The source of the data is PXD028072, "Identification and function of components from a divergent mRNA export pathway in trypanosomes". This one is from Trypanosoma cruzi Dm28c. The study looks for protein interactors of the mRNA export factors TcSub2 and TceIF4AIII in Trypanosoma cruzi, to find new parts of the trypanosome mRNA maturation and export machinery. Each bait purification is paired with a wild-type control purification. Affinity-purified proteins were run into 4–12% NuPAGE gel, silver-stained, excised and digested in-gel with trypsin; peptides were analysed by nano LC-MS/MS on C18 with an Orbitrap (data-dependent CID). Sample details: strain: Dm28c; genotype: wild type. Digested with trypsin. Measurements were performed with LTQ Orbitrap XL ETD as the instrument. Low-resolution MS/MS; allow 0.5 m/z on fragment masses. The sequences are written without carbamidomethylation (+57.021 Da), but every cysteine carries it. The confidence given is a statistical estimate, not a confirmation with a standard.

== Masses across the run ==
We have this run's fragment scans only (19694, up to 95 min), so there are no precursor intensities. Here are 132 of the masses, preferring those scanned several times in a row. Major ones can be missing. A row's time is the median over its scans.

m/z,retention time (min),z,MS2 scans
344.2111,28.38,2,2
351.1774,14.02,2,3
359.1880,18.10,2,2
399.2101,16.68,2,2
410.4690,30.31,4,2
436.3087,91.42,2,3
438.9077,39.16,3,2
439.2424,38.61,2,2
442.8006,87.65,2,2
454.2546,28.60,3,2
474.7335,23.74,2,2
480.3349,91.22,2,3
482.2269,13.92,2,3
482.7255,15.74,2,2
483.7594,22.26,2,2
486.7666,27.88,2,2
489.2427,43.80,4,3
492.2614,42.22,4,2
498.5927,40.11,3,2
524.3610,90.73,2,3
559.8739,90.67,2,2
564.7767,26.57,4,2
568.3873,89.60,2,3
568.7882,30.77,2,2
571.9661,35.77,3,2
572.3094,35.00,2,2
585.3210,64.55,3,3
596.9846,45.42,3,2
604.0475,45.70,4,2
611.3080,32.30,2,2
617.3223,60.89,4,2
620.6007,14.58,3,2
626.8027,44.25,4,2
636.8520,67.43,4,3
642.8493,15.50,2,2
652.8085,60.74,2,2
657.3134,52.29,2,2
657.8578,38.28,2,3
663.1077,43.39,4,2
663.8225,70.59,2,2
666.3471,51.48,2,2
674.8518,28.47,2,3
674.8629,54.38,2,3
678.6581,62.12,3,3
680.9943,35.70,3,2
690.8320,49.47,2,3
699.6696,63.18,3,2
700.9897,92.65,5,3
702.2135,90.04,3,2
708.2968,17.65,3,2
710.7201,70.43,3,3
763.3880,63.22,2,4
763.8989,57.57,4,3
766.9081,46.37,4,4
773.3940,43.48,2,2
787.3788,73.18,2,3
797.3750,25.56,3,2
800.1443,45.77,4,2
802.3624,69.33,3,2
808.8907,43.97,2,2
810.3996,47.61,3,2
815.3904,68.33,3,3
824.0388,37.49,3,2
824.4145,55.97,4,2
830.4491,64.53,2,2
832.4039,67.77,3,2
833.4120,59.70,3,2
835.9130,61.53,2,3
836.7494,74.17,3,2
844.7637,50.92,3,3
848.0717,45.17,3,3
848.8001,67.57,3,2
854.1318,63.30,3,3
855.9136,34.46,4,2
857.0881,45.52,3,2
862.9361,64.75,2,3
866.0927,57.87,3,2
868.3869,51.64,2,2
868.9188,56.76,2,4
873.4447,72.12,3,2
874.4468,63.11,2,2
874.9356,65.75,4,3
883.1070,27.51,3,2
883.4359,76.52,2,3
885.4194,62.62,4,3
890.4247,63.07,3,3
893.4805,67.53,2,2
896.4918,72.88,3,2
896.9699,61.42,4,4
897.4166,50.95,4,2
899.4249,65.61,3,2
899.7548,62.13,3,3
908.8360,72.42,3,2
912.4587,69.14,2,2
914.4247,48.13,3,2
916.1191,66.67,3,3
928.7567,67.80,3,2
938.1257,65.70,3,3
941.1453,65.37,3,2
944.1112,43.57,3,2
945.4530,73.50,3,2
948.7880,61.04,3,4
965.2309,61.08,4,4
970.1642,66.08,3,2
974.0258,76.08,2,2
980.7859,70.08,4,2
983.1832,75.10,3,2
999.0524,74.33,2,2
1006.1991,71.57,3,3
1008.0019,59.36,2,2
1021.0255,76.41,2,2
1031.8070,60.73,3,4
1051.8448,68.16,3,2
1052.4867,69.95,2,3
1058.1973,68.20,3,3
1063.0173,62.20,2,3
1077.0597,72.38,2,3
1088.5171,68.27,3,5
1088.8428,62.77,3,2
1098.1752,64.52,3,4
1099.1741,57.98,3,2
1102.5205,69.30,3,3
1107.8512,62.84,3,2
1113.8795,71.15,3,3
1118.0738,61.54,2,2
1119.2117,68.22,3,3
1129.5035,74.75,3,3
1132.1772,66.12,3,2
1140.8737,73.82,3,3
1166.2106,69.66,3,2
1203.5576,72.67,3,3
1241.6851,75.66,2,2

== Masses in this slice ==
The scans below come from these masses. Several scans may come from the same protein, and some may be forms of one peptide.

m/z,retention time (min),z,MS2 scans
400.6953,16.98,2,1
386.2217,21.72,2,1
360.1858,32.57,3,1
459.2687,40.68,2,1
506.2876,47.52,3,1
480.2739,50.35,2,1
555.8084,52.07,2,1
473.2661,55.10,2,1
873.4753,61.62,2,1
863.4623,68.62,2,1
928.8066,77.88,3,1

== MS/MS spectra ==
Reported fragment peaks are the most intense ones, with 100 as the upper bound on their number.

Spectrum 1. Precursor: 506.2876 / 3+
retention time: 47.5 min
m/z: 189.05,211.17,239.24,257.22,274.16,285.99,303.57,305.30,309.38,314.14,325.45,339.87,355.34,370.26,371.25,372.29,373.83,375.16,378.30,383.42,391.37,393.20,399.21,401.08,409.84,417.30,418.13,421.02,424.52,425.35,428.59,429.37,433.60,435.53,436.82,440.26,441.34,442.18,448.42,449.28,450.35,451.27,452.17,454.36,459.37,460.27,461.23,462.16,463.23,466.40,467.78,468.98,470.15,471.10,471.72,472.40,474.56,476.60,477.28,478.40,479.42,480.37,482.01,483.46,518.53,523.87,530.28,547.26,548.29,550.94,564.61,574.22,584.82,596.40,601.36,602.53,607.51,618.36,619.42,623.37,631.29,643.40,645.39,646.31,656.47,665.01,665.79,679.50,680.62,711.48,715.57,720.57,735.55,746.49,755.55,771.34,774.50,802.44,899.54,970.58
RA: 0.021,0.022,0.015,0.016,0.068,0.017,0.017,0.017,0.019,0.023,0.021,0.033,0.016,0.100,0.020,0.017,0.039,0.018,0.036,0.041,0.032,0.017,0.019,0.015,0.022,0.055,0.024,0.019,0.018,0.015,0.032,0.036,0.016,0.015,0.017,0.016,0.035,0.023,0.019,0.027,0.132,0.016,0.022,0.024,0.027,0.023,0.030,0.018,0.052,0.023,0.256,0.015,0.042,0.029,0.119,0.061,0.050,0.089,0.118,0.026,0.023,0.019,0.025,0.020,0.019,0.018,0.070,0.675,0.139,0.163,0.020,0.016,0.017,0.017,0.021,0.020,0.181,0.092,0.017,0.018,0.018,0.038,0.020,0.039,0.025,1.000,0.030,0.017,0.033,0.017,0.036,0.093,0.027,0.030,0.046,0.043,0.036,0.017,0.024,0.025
Fragment annotation: b2 = 189.05, y6(2+) = 373.83, b4 = 417.30, y3 or b8(2+) = 450.35, y4 = 547.26, y4 iso1 = 548.29, y9(2+) = 550.94, y10(2+) = 607.51, y5 = 618.36, y5 iso1 = 619.42, b6 = 643.40, y11(2+) = 665.01, y12(2+) = 715.57, y6 = 746.49, b7 = 771.34, b8 = 899.54, b9 = 970.58
Candidates, best first:
  STDLLLQKAPFQR (0.99)

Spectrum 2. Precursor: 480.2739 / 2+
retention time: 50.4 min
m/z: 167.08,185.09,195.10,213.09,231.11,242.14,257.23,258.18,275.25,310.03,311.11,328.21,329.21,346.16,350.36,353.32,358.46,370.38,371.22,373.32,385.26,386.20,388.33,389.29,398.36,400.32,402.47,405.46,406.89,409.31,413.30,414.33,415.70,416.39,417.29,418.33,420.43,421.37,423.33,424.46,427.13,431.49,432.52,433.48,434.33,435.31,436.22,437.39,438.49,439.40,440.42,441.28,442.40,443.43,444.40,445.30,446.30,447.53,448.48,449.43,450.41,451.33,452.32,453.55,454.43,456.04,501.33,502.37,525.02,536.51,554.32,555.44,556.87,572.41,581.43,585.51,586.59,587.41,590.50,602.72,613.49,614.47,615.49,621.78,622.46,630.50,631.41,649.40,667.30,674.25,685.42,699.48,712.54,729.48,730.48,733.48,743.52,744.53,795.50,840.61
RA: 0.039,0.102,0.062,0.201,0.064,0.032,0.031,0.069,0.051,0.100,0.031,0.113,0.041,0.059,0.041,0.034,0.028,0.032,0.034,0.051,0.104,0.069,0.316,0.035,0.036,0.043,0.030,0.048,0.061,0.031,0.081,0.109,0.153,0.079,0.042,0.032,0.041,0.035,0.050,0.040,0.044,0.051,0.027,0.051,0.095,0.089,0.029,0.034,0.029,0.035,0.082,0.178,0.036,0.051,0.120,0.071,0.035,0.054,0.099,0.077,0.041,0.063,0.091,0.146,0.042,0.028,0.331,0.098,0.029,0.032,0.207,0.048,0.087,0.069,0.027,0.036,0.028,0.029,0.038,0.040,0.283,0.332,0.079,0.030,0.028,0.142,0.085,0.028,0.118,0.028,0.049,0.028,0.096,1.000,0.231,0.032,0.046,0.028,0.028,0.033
Fragment annotation: b2-H2O = 213.09, b2 = 231.11, y2 = 275.25, b3-H2O = 328.21, b3 = 346.16, y3 = 388.33, y3 iso1 = 389.29, y7(2+) = 415.70, b4-H2O = 441.28, b4-H2O iso1 = 442.40, y4 = 501.33, y4 iso1 = 502.37, b5-H2O = 554.32, b5-H2O iso1 = 555.44, b5 = 572.41, y5 = 614.47, y5 iso1 = 615.49, b6-H2O = 667.30, b6 = 685.42, y6-NH3 = 712.54, y6 = 729.48, y6 iso1 = 730.48, b7-H2O = 795.50
Candidates, best first:
  [Acetyl]-STDLLLQK (0.70)
  something unlisted (0.30)

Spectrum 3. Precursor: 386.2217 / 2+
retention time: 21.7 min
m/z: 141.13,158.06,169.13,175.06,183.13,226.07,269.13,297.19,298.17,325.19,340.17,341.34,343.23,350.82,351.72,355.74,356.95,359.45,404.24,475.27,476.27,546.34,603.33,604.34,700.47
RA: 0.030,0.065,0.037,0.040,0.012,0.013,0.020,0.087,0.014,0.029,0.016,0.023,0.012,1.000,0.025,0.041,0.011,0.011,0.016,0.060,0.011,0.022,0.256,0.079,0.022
Fragment annotation: a2 = 141.13, b2 = 169.13, b3 = 226.07, a4 = 269.13, b4 = 297.19, y8(2+) = 350.82, y5 = 475.27, y5 iso1 = 476.27, y6 = 546.34, y7 = 603.33, y7 iso1 = 604.34, y8 = 700.47
Candidates, best first:
  APGAATGVK (0.99)

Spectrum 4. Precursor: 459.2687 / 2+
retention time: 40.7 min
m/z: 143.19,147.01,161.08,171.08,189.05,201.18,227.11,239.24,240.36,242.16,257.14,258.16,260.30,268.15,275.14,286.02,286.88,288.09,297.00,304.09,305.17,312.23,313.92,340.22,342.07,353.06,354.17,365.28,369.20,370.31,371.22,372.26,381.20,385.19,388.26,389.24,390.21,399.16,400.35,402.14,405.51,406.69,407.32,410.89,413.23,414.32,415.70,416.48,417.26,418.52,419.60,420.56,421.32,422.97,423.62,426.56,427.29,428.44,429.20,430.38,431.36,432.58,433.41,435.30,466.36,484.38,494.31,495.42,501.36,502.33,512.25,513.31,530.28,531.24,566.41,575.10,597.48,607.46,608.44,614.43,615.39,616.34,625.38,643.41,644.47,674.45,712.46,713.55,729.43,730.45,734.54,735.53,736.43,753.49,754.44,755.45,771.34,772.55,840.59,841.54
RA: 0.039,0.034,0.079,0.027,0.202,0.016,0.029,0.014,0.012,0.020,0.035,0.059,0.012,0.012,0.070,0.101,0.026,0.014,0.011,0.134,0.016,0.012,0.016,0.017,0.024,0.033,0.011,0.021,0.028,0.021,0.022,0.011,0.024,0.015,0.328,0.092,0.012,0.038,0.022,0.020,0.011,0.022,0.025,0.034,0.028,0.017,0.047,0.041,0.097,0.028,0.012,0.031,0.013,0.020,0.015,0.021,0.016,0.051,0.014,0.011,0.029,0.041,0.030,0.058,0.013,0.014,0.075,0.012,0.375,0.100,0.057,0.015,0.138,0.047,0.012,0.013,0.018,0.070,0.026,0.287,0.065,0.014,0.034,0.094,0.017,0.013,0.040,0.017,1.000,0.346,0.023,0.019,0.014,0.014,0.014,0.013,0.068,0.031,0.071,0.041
Relative to scan 1, this peptide measures about 599.32 Da lighter. The peaks in common include scan 1's b2, b4, b6 and b7. Moved by the same mass: that scan's y6 to 147.01 (y1 here).
Fragment annotation: y1 = 147.01, a2 = 161.08, b2-H2O = 171.08, b2 = 189.05, y2-H2O = 257.14, y2-NH3 = 258.16, y2 = 275.14, b3-H2O = 286.02, b3 = 304.09, y3-NH3 = 371.22, y3 = 388.26, y3 iso1 = 389.24, b4-H2O = 399.16, b4 = 417.26, y4 = 501.36, y4 iso1 = 502.33, b5-H2O = 512.25, b5-H2O iso1 = 513.31, b5 = 530.28, b5 iso1 = 531.24, y5 = 614.43, b6-H2O = 625.38, b6 = 643.41, b6 iso1 = 644.47, y6-NH3 = 712.46, y6-NH3 iso1 = 713.55, y6 = 729.43, y6 iso1 = 730.45, b7 = 771.34
Candidates, best first:
  STDLLLQK (0.99)

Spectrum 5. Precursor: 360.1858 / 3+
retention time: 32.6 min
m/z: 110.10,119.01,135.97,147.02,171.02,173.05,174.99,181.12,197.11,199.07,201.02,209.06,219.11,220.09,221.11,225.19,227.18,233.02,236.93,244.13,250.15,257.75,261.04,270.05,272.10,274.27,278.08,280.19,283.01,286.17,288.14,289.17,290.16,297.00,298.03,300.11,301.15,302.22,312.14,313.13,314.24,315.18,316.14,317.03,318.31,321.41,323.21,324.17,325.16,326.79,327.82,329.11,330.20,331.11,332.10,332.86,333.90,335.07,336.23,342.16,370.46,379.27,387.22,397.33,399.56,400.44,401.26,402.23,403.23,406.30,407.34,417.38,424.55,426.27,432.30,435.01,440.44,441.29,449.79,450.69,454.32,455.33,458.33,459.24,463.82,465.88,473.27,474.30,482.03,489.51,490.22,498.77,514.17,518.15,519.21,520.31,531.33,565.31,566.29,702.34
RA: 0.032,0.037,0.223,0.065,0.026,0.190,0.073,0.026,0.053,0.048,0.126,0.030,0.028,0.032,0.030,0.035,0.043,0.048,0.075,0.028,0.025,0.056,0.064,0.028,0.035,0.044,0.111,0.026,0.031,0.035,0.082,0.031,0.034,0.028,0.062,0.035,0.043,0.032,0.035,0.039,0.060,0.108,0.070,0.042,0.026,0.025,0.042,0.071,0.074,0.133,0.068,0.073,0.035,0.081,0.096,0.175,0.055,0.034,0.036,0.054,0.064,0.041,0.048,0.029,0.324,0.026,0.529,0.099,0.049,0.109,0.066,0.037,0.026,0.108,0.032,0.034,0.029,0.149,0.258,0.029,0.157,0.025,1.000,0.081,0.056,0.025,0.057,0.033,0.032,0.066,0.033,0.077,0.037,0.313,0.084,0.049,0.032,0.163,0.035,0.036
Fragment annotation: immonium H = 110.10, immonium Y = 135.97, b2 = 278.08, y2 = 288.14, y6(2+) = 401.26, y7(2+) = 458.33, b4 = 514.17, y4 = 565.31, y4 iso1 = 566.29, y5 = 702.34
Candidates, best first:
  YNVHYNIR (0.99)

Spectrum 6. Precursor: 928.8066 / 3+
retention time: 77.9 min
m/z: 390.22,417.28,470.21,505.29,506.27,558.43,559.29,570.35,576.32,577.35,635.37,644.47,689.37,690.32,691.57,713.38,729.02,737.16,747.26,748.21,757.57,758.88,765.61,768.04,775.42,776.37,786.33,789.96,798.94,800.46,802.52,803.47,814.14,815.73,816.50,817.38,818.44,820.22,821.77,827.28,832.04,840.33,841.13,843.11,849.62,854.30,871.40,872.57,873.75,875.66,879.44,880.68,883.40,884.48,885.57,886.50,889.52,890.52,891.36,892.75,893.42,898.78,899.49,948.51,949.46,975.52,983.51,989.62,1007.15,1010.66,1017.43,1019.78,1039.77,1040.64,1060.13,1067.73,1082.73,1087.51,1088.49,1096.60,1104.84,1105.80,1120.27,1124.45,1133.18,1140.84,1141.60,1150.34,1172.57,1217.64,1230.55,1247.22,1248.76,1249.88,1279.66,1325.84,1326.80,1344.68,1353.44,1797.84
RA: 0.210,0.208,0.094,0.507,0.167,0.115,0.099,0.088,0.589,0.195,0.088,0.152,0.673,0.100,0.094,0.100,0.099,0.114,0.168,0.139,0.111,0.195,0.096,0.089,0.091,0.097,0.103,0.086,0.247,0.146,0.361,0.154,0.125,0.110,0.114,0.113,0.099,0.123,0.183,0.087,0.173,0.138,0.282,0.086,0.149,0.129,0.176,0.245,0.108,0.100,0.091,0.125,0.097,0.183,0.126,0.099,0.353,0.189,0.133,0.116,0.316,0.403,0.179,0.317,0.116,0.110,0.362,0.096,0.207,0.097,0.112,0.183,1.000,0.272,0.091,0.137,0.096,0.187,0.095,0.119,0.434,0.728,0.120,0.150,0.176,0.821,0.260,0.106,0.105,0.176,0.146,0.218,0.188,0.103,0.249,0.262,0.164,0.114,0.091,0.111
Fragment annotation: y3 = 390.22, y4 = 505.29, y4 iso1 = 506.27, y5 = 576.32, y5 iso1 = 577.35, y6 = 689.37, y6 iso1 = 690.32, b15-H2O(2+) = 758.88, b15(2+) = 768.04, b8-H2O = 800.46, y7 = 802.52, y7 iso1 = 803.47, y15(2+) = 820.22, b16(2+) = 849.62, y16(2+) = 884.48, y8 or b9 = 889.52, b17(2+) = 898.78, y17(2+) or b18(2+) = 948.51, a10 = 989.62, y19(2+) = 1019.78, b20-H2O(2+) = 1039.77, y10 = 1087.51, y10 iso1 = 1088.49, b21(2+) = 1104.84, b22(2+) = 1140.84, b12 = 1217.64, b24(2+) = 1248.76
Candidates, best first:
  FQSSAILAAQEATESYVVSLLADTNR (0.90)

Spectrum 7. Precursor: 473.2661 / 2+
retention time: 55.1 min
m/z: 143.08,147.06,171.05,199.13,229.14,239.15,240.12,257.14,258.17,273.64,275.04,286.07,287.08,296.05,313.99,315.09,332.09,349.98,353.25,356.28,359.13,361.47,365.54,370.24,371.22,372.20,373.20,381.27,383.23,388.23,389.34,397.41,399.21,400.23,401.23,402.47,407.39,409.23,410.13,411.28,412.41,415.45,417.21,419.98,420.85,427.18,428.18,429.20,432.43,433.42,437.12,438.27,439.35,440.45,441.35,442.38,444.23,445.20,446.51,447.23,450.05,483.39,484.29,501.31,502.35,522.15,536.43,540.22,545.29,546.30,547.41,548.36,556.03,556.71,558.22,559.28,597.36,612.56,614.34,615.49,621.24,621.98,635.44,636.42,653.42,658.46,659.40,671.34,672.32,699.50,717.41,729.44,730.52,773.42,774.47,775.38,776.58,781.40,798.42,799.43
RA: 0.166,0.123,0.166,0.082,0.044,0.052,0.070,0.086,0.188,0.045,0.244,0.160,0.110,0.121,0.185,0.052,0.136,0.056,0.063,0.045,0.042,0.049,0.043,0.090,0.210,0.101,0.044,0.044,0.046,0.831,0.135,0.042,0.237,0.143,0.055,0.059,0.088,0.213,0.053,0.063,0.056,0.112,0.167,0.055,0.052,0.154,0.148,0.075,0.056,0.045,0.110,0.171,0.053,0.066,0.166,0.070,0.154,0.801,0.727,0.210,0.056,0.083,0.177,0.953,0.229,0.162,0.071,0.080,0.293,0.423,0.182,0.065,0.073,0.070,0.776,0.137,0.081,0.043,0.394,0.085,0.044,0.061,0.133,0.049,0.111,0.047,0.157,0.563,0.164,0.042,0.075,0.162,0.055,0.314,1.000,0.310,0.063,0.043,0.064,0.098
Compared with scan 4, this peptide measures about 27.99 Da heavier. The peaks in common include scan 4's y1, y2, y3, y4, y5 and y6. Moved by the same mass: that scan's b3 to 332.09, b4 to 445.20, b5 to 558.22, b6 to 671.34, b7 to 799.43.
Fragment annotation: y1 = 147.06, b2-H2O = 199.13, y2-H2O = 257.14, y2 = 275.04, b3-H2O = 313.99, b3 = 332.09, y3-H2O = 370.24, y3-NH3 = 371.22, y3 = 388.23, y3 iso1 = 389.34, b4-H2O = 427.18, b4 = 445.20, y4-NH3 = 484.29, y4 = 501.31, y4 iso1 = 502.35, b5-H2O = 540.22, b5 = 558.22, b5 iso1 = 559.28, y5-NH3 = 597.36, y5 = 614.34, y5 iso1 = 615.49, b6-H2O = 653.42, b6 = 671.34, b6 iso1 = 672.32, y6 = 729.44, y6 iso1 = 730.52, b7-H2O = 781.40, b7 = 799.43
Candidates, best first:
  [Formyl]-STDLLLQK (0.75)
  S[Formyl]TDLLLQK (0.10)
  something unlisted (0.15)

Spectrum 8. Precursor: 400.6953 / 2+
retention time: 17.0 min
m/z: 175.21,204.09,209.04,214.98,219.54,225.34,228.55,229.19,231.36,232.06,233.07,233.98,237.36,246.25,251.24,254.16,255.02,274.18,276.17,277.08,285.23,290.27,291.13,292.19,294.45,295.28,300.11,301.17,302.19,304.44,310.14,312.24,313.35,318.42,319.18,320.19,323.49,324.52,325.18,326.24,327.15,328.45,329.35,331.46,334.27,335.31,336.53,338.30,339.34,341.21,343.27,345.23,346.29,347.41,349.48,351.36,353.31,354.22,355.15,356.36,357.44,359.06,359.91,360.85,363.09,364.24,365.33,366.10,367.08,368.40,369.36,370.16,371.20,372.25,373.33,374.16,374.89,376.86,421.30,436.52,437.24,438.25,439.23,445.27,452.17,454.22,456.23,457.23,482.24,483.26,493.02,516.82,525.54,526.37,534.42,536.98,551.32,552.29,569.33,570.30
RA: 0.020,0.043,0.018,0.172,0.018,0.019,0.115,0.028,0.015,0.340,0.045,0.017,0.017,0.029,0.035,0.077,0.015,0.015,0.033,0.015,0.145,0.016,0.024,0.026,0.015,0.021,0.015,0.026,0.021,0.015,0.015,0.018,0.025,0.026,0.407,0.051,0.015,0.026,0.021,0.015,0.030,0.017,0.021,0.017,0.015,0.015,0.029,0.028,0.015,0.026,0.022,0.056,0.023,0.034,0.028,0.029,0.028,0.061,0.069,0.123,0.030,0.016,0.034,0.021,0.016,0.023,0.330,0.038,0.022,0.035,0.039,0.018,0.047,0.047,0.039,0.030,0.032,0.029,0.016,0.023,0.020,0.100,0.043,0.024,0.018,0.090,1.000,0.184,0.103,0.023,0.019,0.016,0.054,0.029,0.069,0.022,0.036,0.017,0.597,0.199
Fragment annotation: a2 = 204.09, y4(2+) = 228.55, b2 or y2 = 232.06, y5(2+) or b5(2+) = 285.23, y3 = 319.18, b3-H2O = 327.15, b3 = 345.23, y6-H2O(2+) = 356.36, y6(2+) = 365.33, y4-H2O = 438.25, a4 = 454.22, y4 = 456.23, y4 iso1 = 457.23, b4 = 482.24, b4 iso1 = 483.26, y5 = 569.33, y5 iso1 = 570.30
Candidates, best first:
  ACIHSGR (0.99)

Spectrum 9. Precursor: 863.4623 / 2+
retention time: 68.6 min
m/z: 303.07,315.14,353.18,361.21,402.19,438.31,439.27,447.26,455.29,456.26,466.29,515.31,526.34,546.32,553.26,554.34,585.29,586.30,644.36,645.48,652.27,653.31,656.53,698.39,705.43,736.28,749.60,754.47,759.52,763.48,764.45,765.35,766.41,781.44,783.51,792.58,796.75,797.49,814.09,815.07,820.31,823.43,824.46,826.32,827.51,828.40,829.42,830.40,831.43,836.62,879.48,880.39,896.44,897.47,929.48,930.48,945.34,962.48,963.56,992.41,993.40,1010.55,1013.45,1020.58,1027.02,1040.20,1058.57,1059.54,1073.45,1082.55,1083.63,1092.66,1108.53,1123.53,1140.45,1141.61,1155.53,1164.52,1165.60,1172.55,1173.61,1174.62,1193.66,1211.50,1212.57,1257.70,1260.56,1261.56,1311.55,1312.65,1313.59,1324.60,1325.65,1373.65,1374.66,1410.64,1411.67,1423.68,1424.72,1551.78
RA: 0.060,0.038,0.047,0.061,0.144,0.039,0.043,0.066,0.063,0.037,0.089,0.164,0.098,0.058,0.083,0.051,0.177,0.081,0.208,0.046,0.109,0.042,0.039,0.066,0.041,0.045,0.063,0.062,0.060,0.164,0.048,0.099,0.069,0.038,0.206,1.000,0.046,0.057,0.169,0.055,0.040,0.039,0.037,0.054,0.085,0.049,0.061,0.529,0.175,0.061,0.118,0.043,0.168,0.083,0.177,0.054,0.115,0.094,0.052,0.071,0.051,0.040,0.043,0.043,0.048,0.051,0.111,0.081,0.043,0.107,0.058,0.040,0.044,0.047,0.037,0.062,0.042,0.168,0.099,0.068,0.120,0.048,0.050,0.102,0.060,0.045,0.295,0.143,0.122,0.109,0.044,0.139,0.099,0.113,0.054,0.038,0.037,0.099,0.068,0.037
Fragment annotation: y2 = 303.07, b4 = 353.18, y3 = 402.19, a5 = 438.31, b5 = 466.29, y4 = 515.31, b6 = 553.26, y5 = 644.36, y5 iso1 = 645.48, y13-H2O(2+) = 783.51, y13(2+) = 792.58, b8 = 797.49, y6 = 830.40, y6 iso1 = 831.43, b9 = 896.44, b9 iso1 = 897.47, y7 = 929.48, y7 iso1 = 930.48, y8 = 1058.57, y8 iso1 = 1059.54, b10 = 1082.55, b10 iso1 = 1083.63, y9-H2O = 1155.53, y9 = 1173.61, y9 iso1 = 1174.62, b11 = 1211.50, b11 iso1 = 1212.57, y10 = 1260.56, y10 iso1 = 1261.56, b12 = 1324.60, b12 iso1 = 1325.65, y11 = 1373.65, y11 iso1 = 1374.66, b13 = 1423.68, b13 iso1 = 1424.72, b14 = 1551.78
Candidates, best first:
  AAPLLSDEVWEIVQR (0.99)

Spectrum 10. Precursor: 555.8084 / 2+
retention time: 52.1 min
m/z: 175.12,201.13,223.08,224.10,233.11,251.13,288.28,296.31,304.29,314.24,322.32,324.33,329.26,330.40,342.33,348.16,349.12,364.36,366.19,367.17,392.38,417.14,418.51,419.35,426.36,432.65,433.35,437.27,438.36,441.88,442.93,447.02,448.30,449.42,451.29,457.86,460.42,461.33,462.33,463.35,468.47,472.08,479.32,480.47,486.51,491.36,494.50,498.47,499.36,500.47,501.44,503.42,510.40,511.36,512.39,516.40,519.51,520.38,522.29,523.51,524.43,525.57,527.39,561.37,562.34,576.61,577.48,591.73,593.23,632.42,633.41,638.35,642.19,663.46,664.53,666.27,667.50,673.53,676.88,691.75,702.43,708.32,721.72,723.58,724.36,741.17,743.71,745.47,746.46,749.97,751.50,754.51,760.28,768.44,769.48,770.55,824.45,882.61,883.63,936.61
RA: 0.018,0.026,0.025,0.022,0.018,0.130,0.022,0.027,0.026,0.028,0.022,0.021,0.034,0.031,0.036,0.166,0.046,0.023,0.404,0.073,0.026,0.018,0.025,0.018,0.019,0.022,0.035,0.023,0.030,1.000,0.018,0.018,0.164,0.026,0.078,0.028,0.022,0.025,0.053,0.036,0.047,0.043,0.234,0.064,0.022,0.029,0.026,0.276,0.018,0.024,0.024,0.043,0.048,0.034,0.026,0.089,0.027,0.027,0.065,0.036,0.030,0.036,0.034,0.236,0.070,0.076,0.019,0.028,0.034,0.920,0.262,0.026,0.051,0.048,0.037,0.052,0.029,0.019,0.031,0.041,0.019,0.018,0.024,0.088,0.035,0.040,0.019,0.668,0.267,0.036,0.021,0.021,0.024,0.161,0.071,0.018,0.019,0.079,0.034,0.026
Fragment annotation: a2 = 201.13, y2 = 288.28, b3-H2O = 348.16, b3 = 366.19, b3 iso1 = 367.17, y7(2+) = 441.88, y3 = 448.30, y3 iso1 = 449.42, b4-H2O = 461.33, b4 = 479.32, b4 iso1 = 480.47, y8(2+) = 498.47, y4 = 561.37, y4 iso1 = 562.34, y5 = 632.42, y5 iso1 = 633.41, b6 = 663.46, y6 = 745.47, y6 iso1 = 746.46, y7 = 882.61, y7 iso1 = 883.63, b8 = 936.61
Candidates, best first:
  DIHLALCLR (0.99)

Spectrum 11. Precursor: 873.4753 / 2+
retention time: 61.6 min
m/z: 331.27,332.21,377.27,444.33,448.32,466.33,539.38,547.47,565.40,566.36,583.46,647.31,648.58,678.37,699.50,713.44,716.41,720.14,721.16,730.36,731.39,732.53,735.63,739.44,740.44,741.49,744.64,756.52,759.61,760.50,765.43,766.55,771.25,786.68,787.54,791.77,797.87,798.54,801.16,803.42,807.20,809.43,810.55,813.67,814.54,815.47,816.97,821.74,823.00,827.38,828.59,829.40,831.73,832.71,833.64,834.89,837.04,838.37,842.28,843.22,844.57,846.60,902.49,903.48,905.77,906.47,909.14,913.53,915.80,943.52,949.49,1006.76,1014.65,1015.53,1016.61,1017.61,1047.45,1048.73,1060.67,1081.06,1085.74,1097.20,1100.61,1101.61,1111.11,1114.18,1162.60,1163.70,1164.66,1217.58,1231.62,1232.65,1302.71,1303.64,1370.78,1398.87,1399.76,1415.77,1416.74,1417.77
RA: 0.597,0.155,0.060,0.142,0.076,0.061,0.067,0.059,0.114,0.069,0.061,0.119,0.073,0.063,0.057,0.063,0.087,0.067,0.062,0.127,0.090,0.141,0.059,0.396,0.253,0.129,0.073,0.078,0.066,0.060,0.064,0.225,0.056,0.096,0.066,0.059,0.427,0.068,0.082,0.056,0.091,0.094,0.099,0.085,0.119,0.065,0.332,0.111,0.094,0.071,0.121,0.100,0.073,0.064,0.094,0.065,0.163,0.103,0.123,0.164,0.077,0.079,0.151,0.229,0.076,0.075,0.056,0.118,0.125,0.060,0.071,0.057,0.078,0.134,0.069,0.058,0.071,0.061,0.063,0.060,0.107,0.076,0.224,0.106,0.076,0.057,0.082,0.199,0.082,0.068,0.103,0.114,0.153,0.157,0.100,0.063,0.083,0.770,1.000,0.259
Fragment annotation: y3 = 331.27, b3 = 377.27, y4 = 444.33, a4 = 448.32, b5 = 547.47, y7 = 699.50, b7 = 732.53, b8-NH3 = 814.54, b8-NH3 iso1 = 815.47, b9-NH3 = 943.52, y10 = 1014.65, b10 = 1047.45, y11 = 1085.74, b11-H2O = 1100.61, b12 = 1231.62, b13 = 1302.71, b13 iso1 = 1303.64, b14-NH3 = 1398.87, b14 = 1415.77
Candidates, best first:
  NYVVANAVESALAIPSK (0.99)

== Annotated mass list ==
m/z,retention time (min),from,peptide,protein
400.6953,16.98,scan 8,ACIHSGR,Histone H3 (V5BEW0)
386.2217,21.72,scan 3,APGAATGVK,Histone H3 (V5BEW0)
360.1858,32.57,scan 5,YNVHYNIR,Uncharacterized protein (V5D7G9)
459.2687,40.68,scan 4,STDLLLQK,Histone H3 (V5BEW0)
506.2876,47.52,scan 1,STDLLLQKAPFQR,Histone H3 (V5BEW0)
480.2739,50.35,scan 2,[Acetyl]-STDLLLQK (uncertain),"Histone H3 (V5BEW0), if the peptide is right"
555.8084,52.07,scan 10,DIHLALCLR,Histone H3 (V5BEW0)
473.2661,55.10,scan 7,[Formyl]-STDLLLQK (site uncertain),Histone H3 (V5BEW0)
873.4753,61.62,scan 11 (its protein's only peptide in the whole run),NYVVANAVESALAIPSK,Enkurin domain-containing protein (V5BAW3) (rests on one peptide)
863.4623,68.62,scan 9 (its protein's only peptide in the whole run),AAPLLSDEVWEIVQR,Ribonucleoside-diphosphate reductase (V5DH46) (rests on one peptide)
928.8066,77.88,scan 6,FQSSAILAAQEATESYVVSLLADTNR,Histone H3 (V5BEW0)

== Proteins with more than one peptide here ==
- Scans 1, 3, 4, 6, 7, 8 and 10: 6 peptides of Histone H3 (TCDM_14033, V5BEW0). These scans cover residues 25-33, 55-67, 82-114 and 121-129 of its 133 residues. Scan 2 may belong here too.